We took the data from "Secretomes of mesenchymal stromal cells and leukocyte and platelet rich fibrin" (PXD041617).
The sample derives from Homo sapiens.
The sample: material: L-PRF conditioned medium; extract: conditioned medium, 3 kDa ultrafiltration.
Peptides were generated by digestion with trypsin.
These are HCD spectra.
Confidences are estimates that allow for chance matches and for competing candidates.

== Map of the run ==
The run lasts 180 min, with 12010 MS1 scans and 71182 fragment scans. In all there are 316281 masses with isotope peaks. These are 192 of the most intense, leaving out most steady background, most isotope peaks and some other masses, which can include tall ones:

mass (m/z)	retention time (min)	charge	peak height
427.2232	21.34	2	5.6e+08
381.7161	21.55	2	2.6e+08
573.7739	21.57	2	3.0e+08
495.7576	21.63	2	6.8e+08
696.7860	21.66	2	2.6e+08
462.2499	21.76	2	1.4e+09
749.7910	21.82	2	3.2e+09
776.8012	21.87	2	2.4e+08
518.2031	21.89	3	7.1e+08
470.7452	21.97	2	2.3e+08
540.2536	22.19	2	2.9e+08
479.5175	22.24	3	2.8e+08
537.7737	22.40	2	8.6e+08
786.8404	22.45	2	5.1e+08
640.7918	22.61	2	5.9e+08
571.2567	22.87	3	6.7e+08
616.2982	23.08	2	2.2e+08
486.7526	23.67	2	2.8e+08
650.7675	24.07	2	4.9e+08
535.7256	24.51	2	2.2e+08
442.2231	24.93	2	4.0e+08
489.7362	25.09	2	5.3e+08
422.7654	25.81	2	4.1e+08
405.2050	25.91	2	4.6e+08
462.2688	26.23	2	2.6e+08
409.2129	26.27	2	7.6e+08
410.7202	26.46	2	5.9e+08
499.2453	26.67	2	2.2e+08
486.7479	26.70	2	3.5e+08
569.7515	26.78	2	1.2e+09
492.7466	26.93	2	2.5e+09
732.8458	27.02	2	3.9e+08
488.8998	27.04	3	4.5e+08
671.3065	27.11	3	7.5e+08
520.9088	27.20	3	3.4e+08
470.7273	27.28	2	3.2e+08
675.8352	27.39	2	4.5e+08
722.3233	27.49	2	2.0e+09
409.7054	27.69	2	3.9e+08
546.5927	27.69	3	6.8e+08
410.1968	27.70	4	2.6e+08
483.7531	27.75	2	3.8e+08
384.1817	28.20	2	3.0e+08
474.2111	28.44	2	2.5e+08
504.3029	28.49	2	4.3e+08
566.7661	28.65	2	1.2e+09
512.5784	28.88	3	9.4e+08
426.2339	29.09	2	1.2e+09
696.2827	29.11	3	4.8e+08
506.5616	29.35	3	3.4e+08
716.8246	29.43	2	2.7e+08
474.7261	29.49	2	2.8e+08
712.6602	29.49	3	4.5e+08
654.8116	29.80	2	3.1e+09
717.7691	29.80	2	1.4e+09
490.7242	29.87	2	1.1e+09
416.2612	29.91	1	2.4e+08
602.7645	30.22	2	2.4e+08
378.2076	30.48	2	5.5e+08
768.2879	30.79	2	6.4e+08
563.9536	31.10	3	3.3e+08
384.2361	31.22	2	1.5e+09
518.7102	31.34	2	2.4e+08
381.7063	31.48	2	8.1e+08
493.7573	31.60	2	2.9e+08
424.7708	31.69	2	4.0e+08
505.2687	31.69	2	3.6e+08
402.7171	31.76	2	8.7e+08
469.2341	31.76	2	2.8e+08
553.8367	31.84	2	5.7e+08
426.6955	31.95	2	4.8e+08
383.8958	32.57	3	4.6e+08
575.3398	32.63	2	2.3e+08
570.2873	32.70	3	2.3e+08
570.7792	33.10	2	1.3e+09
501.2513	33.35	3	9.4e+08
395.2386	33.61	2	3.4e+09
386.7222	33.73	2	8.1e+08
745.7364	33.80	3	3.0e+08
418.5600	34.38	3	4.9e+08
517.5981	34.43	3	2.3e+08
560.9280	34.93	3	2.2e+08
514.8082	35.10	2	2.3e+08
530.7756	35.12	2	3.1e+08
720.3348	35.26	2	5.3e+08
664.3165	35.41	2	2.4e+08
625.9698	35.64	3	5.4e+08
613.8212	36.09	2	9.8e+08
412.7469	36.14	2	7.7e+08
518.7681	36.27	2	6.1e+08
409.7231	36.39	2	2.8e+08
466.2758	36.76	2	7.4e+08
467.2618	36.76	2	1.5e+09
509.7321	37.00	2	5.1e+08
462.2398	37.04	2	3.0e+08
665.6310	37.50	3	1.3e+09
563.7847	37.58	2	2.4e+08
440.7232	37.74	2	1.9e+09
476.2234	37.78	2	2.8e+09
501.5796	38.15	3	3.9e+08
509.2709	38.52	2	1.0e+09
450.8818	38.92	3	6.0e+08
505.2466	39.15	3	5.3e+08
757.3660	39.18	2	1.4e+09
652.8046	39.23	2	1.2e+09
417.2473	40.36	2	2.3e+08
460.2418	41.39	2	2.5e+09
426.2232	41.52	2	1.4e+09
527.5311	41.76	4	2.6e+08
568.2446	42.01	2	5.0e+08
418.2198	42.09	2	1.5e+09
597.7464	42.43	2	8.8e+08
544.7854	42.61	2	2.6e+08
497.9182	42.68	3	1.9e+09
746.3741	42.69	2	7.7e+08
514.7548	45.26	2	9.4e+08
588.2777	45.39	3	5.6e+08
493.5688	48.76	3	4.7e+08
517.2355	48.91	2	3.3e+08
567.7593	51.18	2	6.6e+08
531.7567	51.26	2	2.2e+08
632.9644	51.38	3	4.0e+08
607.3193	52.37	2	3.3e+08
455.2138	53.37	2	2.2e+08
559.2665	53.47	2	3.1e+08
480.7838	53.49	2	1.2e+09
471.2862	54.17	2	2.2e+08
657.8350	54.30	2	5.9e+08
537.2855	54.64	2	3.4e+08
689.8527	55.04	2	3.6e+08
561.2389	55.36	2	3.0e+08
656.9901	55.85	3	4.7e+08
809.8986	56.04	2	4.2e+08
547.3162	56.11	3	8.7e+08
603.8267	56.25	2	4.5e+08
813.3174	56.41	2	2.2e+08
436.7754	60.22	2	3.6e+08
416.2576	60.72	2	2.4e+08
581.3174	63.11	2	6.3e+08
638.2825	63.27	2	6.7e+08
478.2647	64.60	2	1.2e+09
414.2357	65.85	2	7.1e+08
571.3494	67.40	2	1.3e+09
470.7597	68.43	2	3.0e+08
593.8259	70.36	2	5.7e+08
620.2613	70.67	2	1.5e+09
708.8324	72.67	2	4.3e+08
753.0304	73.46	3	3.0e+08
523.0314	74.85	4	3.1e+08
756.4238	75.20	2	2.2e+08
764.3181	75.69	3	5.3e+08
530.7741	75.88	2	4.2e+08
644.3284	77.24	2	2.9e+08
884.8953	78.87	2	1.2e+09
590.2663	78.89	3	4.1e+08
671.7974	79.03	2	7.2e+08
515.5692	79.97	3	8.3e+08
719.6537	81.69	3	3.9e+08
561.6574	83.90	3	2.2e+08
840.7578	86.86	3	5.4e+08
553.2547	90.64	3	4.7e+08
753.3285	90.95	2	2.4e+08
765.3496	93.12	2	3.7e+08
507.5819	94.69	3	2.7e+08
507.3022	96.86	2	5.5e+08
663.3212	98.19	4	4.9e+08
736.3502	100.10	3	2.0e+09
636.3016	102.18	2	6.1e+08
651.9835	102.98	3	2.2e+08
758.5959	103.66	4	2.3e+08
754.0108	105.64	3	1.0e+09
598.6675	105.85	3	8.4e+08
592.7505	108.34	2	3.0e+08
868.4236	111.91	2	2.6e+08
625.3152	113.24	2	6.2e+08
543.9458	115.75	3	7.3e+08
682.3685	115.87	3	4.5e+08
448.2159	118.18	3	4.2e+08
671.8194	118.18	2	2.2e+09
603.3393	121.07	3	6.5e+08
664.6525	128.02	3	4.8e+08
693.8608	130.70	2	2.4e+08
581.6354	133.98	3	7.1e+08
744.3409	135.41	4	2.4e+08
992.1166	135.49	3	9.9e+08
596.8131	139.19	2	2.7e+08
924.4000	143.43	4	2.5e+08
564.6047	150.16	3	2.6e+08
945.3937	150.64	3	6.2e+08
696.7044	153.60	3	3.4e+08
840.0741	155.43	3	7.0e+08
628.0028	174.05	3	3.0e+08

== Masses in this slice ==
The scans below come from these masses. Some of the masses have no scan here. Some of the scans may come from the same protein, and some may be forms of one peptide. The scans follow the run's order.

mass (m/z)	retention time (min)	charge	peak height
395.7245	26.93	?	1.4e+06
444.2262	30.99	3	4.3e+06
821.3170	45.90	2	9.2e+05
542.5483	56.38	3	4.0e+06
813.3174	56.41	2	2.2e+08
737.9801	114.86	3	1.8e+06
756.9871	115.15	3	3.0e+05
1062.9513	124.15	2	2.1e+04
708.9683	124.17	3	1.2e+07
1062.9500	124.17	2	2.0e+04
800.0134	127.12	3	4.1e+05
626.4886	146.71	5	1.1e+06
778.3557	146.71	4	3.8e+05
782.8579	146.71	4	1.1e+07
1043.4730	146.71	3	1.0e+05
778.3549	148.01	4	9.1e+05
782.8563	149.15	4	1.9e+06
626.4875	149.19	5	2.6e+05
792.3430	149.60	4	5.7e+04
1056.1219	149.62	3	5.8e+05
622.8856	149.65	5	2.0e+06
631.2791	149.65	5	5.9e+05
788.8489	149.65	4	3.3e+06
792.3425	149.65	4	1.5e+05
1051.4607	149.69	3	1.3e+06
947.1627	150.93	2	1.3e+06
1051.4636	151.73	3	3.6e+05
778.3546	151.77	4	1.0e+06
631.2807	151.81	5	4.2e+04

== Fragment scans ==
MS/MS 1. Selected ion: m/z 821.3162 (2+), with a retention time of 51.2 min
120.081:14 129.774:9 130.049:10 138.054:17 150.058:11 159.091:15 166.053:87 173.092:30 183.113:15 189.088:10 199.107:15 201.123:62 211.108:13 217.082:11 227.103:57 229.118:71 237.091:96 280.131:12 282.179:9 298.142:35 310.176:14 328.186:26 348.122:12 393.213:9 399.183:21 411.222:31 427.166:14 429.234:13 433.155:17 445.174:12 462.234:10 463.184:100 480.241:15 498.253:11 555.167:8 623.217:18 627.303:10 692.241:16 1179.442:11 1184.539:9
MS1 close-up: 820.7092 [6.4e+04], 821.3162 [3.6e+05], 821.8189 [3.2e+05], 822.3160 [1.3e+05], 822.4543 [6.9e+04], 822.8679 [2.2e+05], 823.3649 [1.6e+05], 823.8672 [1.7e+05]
Putative IDs:
1) EVVTSEDGSDC[Carbamidomethyl]PEAM[Oxidation] (99%)
From: Fibrinogen alpha chain (FGA, P02671)
Peak labels: y1+ (166.053), y2+ (237.091), y4+ (463.184), y5+ (623.217), b2+ (229.118), b3+ (328.186), b4+ (429.234), b11+ (1179.442), y2-CH4SO+ (173.092), y3-H2O+ (348.122), y4-H2O+ (445.174), b2-H2O+ (211.108), b3-H2O+ (310.176), b4-H2O+ (411.222), b5-H2O+ (498.253), b6-H2O+ (627.303), a2+ (201.123), int TS (189.088), int PE-CO (199.107), int SE (217.082), int PE (227.103), int TSED (433.155)

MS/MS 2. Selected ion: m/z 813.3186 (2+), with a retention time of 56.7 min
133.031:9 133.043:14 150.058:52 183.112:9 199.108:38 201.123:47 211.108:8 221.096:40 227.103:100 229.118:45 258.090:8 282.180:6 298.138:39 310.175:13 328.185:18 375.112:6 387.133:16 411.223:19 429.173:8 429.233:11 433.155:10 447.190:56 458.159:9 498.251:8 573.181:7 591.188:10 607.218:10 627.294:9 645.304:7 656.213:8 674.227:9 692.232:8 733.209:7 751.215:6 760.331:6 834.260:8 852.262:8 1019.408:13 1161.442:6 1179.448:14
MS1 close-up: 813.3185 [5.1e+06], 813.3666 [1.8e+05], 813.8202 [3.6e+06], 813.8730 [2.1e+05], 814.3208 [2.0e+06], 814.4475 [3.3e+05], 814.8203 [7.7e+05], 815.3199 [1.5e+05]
Compared with scan 1, the neutral mass is about 16.00 Da lighter. Shared peaks include scan 1's b2+, b3+, b4+ and b11+. Moved by the same mass: scan 1's y1+ to 150.058, y2+ to 221.096, y4+ to 447.190, y5+ to 607.218.
Putative IDs:
1) EVVTSEDGSDC[Carbamidomethyl]PEAM (99%)
From: Fibrinogen alpha chain (FGA, P02671)
Peak labels: y1+ (150.058), y2+ (221.096), y4+ (447.190), y5+ (607.218), b2+ (229.118), b3+ (328.185), b4+ (429.233), b6+ (645.304), b7+ (760.331), b10+ (1019.408), b11+ (1179.448), y4-H2O+ (429.173), b2-H2O+ (211.108), b3-H2O+ (310.175), b4-H2O+ (411.223), b5-H2O+ (498.251), b6-H2O+ (627.294), b11-H2O+ (1161.442), a2+ (201.123), int PE-CO (199.108), int PE (227.103), int C[Carbamidomethyl]P (258.090), int PEA (298.138), int DGSD (375.112), int C[Carbamidomethyl]PE (387.133), int TSED (433.155), immonium C(cam) (133.043)

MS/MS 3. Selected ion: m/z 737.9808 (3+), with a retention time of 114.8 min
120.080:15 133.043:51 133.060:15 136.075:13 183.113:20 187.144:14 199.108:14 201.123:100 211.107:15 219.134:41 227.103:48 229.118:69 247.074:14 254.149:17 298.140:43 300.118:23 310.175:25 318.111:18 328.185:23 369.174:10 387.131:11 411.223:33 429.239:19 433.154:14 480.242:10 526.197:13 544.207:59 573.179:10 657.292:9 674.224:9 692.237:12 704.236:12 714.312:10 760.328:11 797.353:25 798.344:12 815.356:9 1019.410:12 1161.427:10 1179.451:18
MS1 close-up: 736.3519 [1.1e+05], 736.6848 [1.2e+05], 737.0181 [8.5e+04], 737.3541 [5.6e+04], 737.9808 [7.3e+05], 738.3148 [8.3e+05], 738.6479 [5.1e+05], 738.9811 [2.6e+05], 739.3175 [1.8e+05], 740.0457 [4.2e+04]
Compared with scan 2, this peptide measures about 586.30 Da heavier. The peaks in common include that scan's b2+, b3+, b4+, b7+, b10+ and b11+.
Putative IDs:
1) EVVTSEDGSDC[Carbamidomethyl]PEAMDLGTLS (90%)
From: Fibrinogen alpha chain (FGA, P02671)
Peak labels: y2+ (219.134), b2+ (229.118), b3+ (328.185), b4+ (429.239), b7+ (760.328), b10+ (1019.410), b11+ (1179.451), b2-H2O+ (211.107), b3-H2O+ (310.175), b4-H2O+ (411.223), b11-H2O+ (1161.427), a2+ (201.123), int PE-CO (199.108), int PE (227.103), int MD (247.074), int PEA (298.140), int AMD (318.111), int C[Carbamidomethyl]PE (387.131), int TSED (433.154), int PEAMD (544.207), int PEAMDL (657.292), immonium C(cam) (133.043)

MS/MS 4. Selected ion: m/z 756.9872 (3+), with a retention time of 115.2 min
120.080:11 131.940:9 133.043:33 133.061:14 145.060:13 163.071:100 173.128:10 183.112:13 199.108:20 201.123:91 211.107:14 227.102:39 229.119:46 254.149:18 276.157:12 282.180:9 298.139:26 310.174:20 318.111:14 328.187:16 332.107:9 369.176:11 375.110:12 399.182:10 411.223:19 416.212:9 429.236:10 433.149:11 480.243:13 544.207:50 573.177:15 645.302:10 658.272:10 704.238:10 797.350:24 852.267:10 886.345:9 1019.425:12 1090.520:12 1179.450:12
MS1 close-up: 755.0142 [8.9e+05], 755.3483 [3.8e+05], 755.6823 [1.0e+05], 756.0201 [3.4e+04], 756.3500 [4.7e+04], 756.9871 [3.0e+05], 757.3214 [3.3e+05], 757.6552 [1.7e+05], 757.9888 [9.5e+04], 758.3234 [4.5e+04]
Compared with scan 3, the neutral mass is about 57.02 Da heavier. Recurring here: that scan's b2+, b3+, b4+, b10+ and b11+. Shifted by that mass: that scan's y2+ to 276.157 (y3+ here).
Putative IDs:
1) EVVTSEDGSDC[Carbamidomethyl]PEAMDLGTLSG (90%)
From: Fibrinogen alpha chain (FGA, P02671)
Peak labels: y2+ (163.071), y3+ (276.157), y11+ (1090.520), b2+ (229.119), b3+ (328.187), b4+ (429.236), b6+ (645.302), b10+ (1019.425), b11+ (1179.450), y2-H2O+ (145.060), y5-H2O+ (416.212), b2-H2O+ (211.107), b3-H2O+ (310.174), b4-H2O+ (411.223), a2+ (201.123), int PE-CO (199.108), int PE (227.102), int PEA (298.139), int AMD (318.111), int SED (332.107), int PEAMD (544.207), immonium C(cam) (133.043)

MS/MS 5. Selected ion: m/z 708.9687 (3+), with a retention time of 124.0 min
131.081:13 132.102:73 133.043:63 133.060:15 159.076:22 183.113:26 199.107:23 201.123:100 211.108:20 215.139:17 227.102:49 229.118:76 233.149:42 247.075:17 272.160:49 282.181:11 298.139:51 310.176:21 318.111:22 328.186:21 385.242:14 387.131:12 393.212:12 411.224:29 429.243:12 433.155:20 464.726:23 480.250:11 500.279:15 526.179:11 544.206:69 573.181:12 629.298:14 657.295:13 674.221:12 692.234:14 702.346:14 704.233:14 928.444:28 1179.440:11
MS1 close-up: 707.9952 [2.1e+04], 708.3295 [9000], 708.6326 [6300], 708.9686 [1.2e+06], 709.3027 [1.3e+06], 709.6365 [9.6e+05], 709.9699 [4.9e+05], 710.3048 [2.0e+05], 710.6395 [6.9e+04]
Compared with scan 3, the neutral mass is about 87.04 Da lighter. Shared peaks include scan 3's b2+, b3+ and b11+. Shifted by that mass: that scan's y2+ to 132.102 (y1+ here).
Putative IDs:
1) EVVTSEDGSDC[Carbamidomethyl]PEAMDLGTL (90%)
From: Fibrinogen alpha chain (FGA, P02671)
Peak labels: y1+ (132.102), y2+ (233.149), b2+ (229.118), b3+ (328.186), b11+ (1179.440), y2-H2O+ (215.139), y3-H2O+ (272.160), y4-H2O+ (385.242), y7-H2O+ (702.346), y9-H2O+ (928.444), b2-H2O+ (211.108), b3-H2O+ (310.176), b4-H2O+ (411.224), a2+ (201.123), int GT-CO (131.081), int GT (159.076), int PE-CO (199.107), int PE (227.102), int MD (247.075), int PEA (298.139), int AMD (318.111), int C[Carbamidomethyl]PE (387.131), int TSED (433.155), int PEAMD (544.206), immonium C(cam) (133.043)

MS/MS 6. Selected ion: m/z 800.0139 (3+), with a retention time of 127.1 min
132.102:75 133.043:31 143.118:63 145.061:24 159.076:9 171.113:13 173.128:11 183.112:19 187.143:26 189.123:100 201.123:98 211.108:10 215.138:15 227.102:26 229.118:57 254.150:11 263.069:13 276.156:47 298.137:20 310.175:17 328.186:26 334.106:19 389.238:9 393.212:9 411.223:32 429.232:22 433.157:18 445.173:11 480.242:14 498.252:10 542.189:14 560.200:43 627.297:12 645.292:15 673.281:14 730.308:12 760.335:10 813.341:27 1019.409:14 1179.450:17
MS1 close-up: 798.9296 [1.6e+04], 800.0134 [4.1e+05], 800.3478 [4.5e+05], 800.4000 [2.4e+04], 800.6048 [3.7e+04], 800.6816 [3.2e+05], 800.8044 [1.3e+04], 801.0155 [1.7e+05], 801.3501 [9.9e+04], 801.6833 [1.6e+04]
Against scan 1, the neutral mass is about 756.40 Da heavier. Recurring here: scan 1's b2+, b3+, b4+ and b11+.
Putative IDs:
1) EVVTSEDGSDC[Carbamidomethyl]PEAM[Oxidation]DLGTLSGI (85%)
2) EVVTSEDGSDC[Carbamidomethyl]P[Oxidation]EAMDLGTLSGI (5%)
From: Fibrinogen alpha chain (FGA, P02671)
Peak labels (best match): y1+ (132.102), y2+ (189.123), y3+ (276.156), y4+ (389.238), b2+ (229.118), b3+ (328.186), b4+ (429.232), b7+ (760.335), b10+ (1019.409), b11+ (1179.450), y2-H2O+ (171.113), b2-H2O+ (211.108), b3-H2O+ (310.175), b4-H2O+ (411.223), b5-H2O+ (498.252), b6-H2O+ (627.297), a2+ (201.123), int GS (145.061), int GT (159.076), int TL-CO (187.143), int TL (215.138), int PE (227.102), int M[Oxidation]D (263.069), int PEA (298.137), int AM[Oxidation]D (334.106), int TSED (433.157), int PEAM[Oxidation] (445.173), int PEAM[Oxidation]D (560.200), int PEAM[Oxidation]DL (673.281), immonium C(cam) (133.043)

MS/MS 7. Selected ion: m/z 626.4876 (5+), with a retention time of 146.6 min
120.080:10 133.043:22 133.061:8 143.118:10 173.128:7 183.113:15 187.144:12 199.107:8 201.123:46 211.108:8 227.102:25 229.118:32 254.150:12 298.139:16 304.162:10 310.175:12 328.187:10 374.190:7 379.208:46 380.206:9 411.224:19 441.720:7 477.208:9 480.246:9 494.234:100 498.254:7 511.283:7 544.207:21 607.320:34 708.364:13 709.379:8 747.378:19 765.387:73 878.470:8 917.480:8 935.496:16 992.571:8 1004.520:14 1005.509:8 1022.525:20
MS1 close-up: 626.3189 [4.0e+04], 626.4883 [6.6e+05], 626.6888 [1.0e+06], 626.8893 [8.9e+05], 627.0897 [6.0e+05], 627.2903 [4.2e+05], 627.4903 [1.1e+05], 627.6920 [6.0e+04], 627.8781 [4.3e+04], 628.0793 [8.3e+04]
Relative to scan 4, the neutral mass is about 859.46 Da heavier. Recurring here: that scan's b2+ and b3+. Moved by the same mass: that scan's y2+ to 1022.525 (y10+ here).
Putative IDs:
1) EVVTSEDGSDC[Carbamidomethyl]PEAMDLGTLSGIGTLDGFR (90%)
From: Fibrinogen alpha chain (FGA, P02671)
Peak labels: y3+ (379.208), y4+ (494.234), y5+ (607.320), y5++ (304.162), y6+ (708.364), y7+ (765.387), y8+ (878.470), y9+ (935.496), y10+ (1022.525), b2+ (229.118), b3+ (328.187), y4-NH3+ (477.208), y7-H2O+ (747.378), y7-H2O++ (374.190), y9-H2O+ (917.480), y10-H2O+ (1004.520), y10-NH3+ (1005.509), b2-H2O+ (211.108), b3-H2O+ (310.175), b4-H2O+ (411.224), b5-H2O+ (498.254), a2+ (201.123), int PE-CO (199.107), int PE (227.102), int PEA (298.139), int PEAMD (544.207), immonium F (120.080), immonium C(cam) (133.043)

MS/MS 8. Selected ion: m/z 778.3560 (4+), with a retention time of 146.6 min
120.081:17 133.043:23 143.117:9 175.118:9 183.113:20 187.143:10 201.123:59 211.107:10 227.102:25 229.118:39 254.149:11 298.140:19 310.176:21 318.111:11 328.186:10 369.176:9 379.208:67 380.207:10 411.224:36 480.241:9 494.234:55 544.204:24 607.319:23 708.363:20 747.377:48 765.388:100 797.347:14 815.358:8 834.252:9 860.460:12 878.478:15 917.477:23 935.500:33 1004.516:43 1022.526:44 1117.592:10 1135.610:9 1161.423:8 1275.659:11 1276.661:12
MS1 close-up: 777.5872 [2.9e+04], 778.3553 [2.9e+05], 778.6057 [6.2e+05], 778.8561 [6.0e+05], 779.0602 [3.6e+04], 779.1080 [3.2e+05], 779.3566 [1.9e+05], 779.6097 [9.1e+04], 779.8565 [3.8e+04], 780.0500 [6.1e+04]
Putative IDs: unknown

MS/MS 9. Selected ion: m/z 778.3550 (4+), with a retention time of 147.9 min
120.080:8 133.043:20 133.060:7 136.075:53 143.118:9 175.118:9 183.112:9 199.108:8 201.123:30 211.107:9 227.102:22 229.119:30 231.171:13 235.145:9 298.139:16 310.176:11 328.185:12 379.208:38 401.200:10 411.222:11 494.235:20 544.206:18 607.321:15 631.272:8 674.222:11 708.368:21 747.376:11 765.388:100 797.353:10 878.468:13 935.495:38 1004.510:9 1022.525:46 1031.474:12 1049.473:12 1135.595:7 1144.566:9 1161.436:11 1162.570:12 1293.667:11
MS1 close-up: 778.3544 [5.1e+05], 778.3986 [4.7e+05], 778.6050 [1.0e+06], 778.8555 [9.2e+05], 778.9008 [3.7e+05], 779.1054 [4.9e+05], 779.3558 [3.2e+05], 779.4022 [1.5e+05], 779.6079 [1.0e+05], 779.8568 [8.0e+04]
Putative IDs:
1) EVVT[Dehydrated]SEDGSDC[Carbamidomethyl]PEAMDLGTLSGIGTLDGFR (15%)
2) EVVTSEDGSD[Dehydrated]C[Carbamidomethyl]PEAMDLGTLSGIGTLDGFR (10%)
3) EVVTSED[Dehydrated]GSDC[Carbamidomethyl]PEAMDLGTLSGIGTLDGFR (10%)
4) EVVTSEDGS[Dehydrated]DC[Carbamidomethyl]PEAMDLGTLSGIGTLDGFR (10%)
From: Fibrinogen alpha chain (FGA, P02671), if the peptide is right
Peak labels (best match): y1+ (175.118), y3+ (379.208), y4+ (494.235), y5+ (607.321), y6+ (708.368), y7+ (765.388), y8+ (878.468), y9+ (935.495), y10+ (1022.525), y11+ (1135.595), y13+ (1293.667), b2+ (229.119), b3+ (328.185), b4+ (411.222), b11+ (1161.436), y7-H2O+ (747.376), y10-H2O+ (1004.510), b2-H2O+ (211.107), b3-H2O+ (310.176), a2+ (201.123), int VT[Dehydrated] (183.112), int PE-CO (199.108), int PE (227.102), int PEA (298.139), int PEAMD (544.206), immonium F (120.080), immonium C(cam) (133.043)

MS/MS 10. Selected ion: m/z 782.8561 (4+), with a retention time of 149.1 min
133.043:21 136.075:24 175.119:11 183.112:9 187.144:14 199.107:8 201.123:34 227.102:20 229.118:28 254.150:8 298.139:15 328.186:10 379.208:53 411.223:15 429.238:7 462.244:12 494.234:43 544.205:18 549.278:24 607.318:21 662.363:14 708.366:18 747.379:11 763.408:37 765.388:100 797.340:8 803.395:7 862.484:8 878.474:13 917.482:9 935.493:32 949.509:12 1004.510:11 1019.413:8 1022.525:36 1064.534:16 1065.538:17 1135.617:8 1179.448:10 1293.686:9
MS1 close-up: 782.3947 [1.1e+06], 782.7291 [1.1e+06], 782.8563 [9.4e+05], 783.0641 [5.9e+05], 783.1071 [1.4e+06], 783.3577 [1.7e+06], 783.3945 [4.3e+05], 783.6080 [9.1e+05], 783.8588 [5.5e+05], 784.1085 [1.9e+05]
The same neutral mass as scan 7, in a different charge state, but 2 min later. Recurring here: that scan's y3+, y4+, y5+, y6+, y7+, y8+, y9+ and y10+.
Putative IDs:
1) EVVTSEDGSDC[Carbamidomethyl]PEAMDLGTLSGIGTLDGFR (99%)
From: Fibrinogen alpha chain (FGA, P02671)
Peak labels: y1+ (175.119), y3+ (379.208), y4+ (494.234), y5+ (607.318), y6+ (708.366), y7+ (765.388), y8+ (878.474), y9+ (935.493), y10+ (1022.525), y11+ (1135.617), y13+ (1293.686), b2+ (229.118), b3+ (328.186), b4+ (429.238), b10+ (1019.413), b11+ (1179.448), y7-H2O+ (747.379), y9-H2O+ (917.482), y10-H2O+ (1004.510), b4-H2O+ (411.223), a2+ (201.123), int PE-CO (199.107), int PE (227.102), int PEA (298.139), int PEAMD (544.205), immonium C(cam) (133.043)
Likely co-fragmented peptide: LTC[Carbamidomethyl]LVTDLTTYDSVTISWTR (3+, m/z 782.40): y3+ (462.244), y4+ (549.278), y5+ (662.363), y6+ (763.408), b7+ (803.395), y8+ (949.509), y9+ (1064.534)

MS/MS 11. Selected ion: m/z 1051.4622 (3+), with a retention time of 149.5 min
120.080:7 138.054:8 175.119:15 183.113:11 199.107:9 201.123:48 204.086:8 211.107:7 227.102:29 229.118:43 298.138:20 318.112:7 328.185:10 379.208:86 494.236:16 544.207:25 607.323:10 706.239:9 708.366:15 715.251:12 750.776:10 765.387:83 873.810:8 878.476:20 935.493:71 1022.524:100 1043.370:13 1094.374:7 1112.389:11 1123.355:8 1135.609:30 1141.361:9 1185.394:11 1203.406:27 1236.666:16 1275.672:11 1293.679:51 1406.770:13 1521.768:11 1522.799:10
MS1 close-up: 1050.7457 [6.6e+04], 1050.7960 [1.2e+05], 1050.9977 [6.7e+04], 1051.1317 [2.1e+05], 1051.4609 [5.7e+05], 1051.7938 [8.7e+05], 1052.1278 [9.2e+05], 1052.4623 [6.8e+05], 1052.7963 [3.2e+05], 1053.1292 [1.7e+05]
Compared with scan 7, this peptide measures about 23.96 Da heavier. The peaks in common include scan 7's y3+, y4+, y5+, y6+, y7+, y8+, y9+ and y10+.
Putative IDs:
1) EVVTSEDGSDC[Carbamidomethyl]PEAMDLGTLSGIGTLDGFR, carrying an aluminium ion in place of three protons (+23.958 Da) at an undetermined site (90%)
From: Fibrinogen alpha chain (FGA, P02671)
Peak labels: y1+ (175.119), y3+ (379.208), y4+ (494.236), y5+ (607.323), y6+ (708.366), y7+ (765.387), y8+ (878.476), y9+ (935.493), y10+ (1022.524), y11+ (1135.609), y12+ (1236.666), y13+ (1293.679), y14+ (1406.770), b2+ (229.118), b3+ (328.185), b10+ (1043.370), b11+ (1203.406), y13-H2O+ (1275.672), b2-H2O+ (211.107), b11-H2O+ (1185.394), a2+ (201.123), int PE-CO (199.107), int PE (227.102), int PEA (298.138), int AMD (318.112), int PEAMD (544.207), immonium F (120.080)

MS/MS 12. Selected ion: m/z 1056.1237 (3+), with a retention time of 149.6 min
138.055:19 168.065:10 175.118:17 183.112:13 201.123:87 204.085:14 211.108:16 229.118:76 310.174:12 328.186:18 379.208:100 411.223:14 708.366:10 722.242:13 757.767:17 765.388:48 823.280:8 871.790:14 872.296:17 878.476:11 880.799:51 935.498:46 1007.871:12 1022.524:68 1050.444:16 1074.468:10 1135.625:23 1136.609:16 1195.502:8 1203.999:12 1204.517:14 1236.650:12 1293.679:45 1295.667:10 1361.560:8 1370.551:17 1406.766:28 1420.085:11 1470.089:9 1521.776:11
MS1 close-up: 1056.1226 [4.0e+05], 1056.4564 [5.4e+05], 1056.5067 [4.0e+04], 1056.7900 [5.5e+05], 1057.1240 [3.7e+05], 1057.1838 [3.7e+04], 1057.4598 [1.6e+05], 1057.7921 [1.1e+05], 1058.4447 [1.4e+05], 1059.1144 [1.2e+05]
Against scan 7, the neutral mass is about 37.95 Da heavier. The peaks in common include that scan's b2+, b3+, y3+, y6+, y7+, y8+, y9+ and y10+.
Putative IDs:
1) EVVTSEDGSDC[Carbamidomethyl]PEAMDLGTLSGIGTLDGFR with a calcium ion in place of two protons (+37.947 Da); the site is not settled (90%)
From: Fibrinogen alpha chain (FGA, P02671)
Peak labels: y1+ (175.118), y3+ (379.208), y6+ (708.366), y7+ (765.388), y8+ (878.476), y9+ (935.498), y10+ (1022.524), y11+ (1135.625), y12+ (1236.650), y13+ (1293.679), y14+ (1406.766), y15+ (1521.776), y20++ (1074.468), y23++ (1203.999), y27++ (1420.085), b2+ (229.118), b3+ (328.186), y23-NH3++ (1195.502), b2-H2O+ (211.108), b3-H2O+ (310.174), b4-H2O+ (411.223), a2+ (201.123), precursor-NH3+++ (1050.444)

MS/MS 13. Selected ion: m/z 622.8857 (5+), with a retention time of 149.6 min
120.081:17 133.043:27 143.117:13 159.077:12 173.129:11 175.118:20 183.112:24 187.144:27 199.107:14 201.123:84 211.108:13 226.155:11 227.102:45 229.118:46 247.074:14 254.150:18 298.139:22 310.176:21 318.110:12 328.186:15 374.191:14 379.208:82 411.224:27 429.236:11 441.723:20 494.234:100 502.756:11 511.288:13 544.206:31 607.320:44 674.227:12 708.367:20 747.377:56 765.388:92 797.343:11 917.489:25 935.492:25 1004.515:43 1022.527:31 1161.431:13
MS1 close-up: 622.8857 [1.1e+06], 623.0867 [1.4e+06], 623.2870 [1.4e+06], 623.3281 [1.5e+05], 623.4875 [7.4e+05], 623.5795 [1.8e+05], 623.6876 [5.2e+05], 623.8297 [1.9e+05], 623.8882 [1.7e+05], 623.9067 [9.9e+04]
Putative IDs: unassigned

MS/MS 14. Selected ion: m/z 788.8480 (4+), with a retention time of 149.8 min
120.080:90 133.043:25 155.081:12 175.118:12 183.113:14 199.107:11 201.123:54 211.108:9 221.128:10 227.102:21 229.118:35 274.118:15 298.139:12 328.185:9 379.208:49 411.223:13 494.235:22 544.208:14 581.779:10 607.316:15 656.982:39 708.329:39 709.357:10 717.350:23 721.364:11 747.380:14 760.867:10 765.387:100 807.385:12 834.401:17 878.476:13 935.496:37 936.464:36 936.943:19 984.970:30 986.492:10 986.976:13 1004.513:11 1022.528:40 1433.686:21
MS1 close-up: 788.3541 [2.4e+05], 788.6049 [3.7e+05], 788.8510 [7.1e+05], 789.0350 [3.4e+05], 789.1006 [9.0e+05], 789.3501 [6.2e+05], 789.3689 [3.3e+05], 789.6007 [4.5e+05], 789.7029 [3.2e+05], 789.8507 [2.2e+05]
Putative IDs:
1) EVVTSEDGSDC[Carbamidomethyl]PEAMDLGTLSGIGTLDGFR and an aluminium ion in place of three protons (+23.958 Da), position not fixed by the fragments (40%)
From: Fibrinogen alpha chain (FGA, P02671), if the peptide is right
Peak labels: y1+ (175.118), y3+ (379.208), y4+ (494.235), y5+ (607.316), y7+ (765.387), y8+ (878.476), y9+ (935.496), y10+ (1022.528), b2+ (229.118), b3+ (328.185), y7-H2O+ (747.380), y10-H2O+ (1004.513), b2-H2O+ (211.108), b4-H2O+ (411.223), a2+ (201.123), int PE-CO (199.107), int PE (227.102), int PEA (298.139), int PEAMD (544.208), immonium F (120.080), immonium C(cam) (133.043)

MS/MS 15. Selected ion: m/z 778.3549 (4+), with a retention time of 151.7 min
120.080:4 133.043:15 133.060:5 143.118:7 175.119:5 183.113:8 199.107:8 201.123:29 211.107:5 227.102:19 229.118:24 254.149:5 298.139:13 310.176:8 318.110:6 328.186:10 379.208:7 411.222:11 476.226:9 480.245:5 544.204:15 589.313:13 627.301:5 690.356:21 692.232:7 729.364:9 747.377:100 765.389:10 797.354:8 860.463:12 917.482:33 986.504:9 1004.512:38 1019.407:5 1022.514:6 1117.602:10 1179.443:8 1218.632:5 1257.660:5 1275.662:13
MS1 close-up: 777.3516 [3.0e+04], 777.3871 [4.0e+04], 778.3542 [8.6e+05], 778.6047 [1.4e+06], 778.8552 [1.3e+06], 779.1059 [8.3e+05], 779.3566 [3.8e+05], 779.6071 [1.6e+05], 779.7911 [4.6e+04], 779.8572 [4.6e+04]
Putative IDs: unidentified

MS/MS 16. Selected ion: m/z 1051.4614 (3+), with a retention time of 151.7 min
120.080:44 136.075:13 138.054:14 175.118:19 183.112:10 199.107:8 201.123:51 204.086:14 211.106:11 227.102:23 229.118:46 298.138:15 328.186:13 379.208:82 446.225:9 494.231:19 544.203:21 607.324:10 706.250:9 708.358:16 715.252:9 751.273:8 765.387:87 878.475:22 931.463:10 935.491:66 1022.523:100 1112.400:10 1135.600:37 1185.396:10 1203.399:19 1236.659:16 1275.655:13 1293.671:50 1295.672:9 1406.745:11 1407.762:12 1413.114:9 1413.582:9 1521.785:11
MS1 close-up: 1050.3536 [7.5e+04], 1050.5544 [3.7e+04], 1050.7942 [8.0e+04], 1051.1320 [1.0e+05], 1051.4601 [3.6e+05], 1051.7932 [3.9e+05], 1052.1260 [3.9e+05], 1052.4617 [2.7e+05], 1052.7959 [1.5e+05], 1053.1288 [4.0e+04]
The same precursor as scan 11, but 2 min later. A modification may sit on another residue here, which would move the fragments between the two sites. Shared peaks include scan 11's y7+, y8+, y9+, y10+, y11+, y12+, y13+ and y14+.
Putative IDs:
1) EVVTSEDGSDC[Carbamidomethyl]PEAMDLGTLSGIGTLDGFR, carrying an aluminium ion in place of three protons (+23.958 Da) at an undetermined site (90%)
From: Fibrinogen alpha chain (FGA, P02671)
Peak labels: y1+ (175.118), y3+ (379.208), y4+ (494.231), y5+ (607.324), y6+ (708.358), y7+ (765.387), y8+ (878.475), y9+ (935.491), y10+ (1022.523), y11+ (1135.600), y12+ (1236.659), y13+ (1293.671), y14+ (1406.745), y15+ (1521.785), y27++ (1413.114), b2+ (229.118), b3+ (328.186), b11+ (1203.399), y13-H2O+ (1275.655), b2-H2O+ (211.106), b11-H2O+ (1185.396), a2+ (201.123), int PE-CO (199.107), int PE (227.102), int PEA (298.138), int PEAMD (544.203), immonium F (120.080)

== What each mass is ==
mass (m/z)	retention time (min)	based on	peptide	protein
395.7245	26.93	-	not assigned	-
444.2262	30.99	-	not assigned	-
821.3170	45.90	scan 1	EVVTSEDGSDC[Carbamidomethyl]PEAM[Oxidation]	FGA
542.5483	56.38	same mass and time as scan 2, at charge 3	EVVTSEDGSDC[Carbamidomethyl]PEAM	FGA
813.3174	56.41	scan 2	EVVTSEDGSDC[Carbamidomethyl]PEAM	FGA
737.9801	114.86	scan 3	EVVTSEDGSDC[Carbamidomethyl]PEAMDLGTLS	FGA
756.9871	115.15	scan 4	EVVTSEDGSDC[Carbamidomethyl]PEAMDLGTLSG	FGA
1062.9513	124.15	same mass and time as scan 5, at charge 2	EVVTSEDGSDC[Carbamidomethyl]PEAMDLGTL	FGA
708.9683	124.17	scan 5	EVVTSEDGSDC[Carbamidomethyl]PEAMDLGTL	FGA
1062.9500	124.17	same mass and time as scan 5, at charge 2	EVVTSEDGSDC[Carbamidomethyl]PEAMDLGTL	FGA
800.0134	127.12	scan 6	EVVTSEDGSDC[Carbamidomethyl]PEAM[Oxidation]DLGTLSGI (site uncertain)	FGA
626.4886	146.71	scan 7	EVVTSEDGSDC[Carbamidomethyl]PEAMDLGTLSGIGTLDGFR	FGA
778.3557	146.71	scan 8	not assigned	-
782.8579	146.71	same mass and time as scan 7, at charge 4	EVVTSEDGSDC[Carbamidomethyl]PEAMDLGTLSGIGTLDGFR	FGA
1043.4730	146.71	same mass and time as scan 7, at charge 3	EVVTSEDGSDC[Carbamidomethyl]PEAMDLGTLSGIGTLDGFR	FGA
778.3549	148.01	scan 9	EVVT[Dehydrated]SEDGSDC[Carbamidomethyl]PEAMDLGTLSGIGTLDGFR (only a guess)	FGA, if the peptide is right
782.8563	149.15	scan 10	EVVTSEDGSDC[Carbamidomethyl]PEAMDLGTLSGIGTLDGFR	FGA
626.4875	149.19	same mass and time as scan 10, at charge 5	EVVTSEDGSDC[Carbamidomethyl]PEAMDLGTLSGIGTLDGFR	FGA
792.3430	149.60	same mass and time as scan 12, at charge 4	EVVTSEDGSDC[Carbamidomethyl]PEAMDLGTLSGIGTLDGFR, carrying a calcium ion in place of two protons (+37.947 Da) at an undetermined site	FGA
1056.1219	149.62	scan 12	EVVTSEDGSDC[Carbamidomethyl]PEAMDLGTLSGIGTLDGFR + a calcium ion in place of two protons (+37.947 Da) (site open)	FGA
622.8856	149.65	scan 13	not assigned	-
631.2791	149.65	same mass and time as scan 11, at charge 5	EVVTSEDGSDC[Carbamidomethyl]PEAMDLGTLSGIGTLDGFR with an aluminium ion in place of three protons (+23.958 Da); the site is not settled	FGA
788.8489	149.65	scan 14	EVVTSEDGSDC[Carbamidomethyl]PEAMDLGTLSGIGTLDGFR, carrying an aluminium ion in place of three protons (+23.958 Da) at an undetermined site (only a guess)	FGA, if the peptide is right
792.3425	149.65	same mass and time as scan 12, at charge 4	EVVTSEDGSDC[Carbamidomethyl]PEAMDLGTLSGIGTLDGFR + a calcium ion in place of two protons (+37.947 Da) (site open)	FGA
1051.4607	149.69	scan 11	EVVTSEDGSDC[Carbamidomethyl]PEAMDLGTLSGIGTLDGFR plus an aluminium ion in place of three protons (+23.958 Da), site not determined	FGA
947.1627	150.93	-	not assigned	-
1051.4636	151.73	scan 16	EVVTSEDGSDC[Carbamidomethyl]PEAMDLGTLSGIGTLDGFR and an aluminium ion in place of three protons (+23.958 Da), position not fixed by the fragments	FGA
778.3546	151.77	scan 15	not assigned	-
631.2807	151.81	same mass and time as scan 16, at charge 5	EVVTSEDGSDC[Carbamidomethyl]PEAMDLGTLSGIGTLDGFR + an aluminium ion in place of three protons (+23.958 Da) (site open)	FGA

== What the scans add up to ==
- Scans 1, 2, 3, 4, 5, 6, 7, 10, 11, 12 and 16: 6 peptides of Fibrinogen alpha chain (FGA, P02671). These scans cover residues 481-510 of its 866 residues. Scans 9 and 14 may belong here too.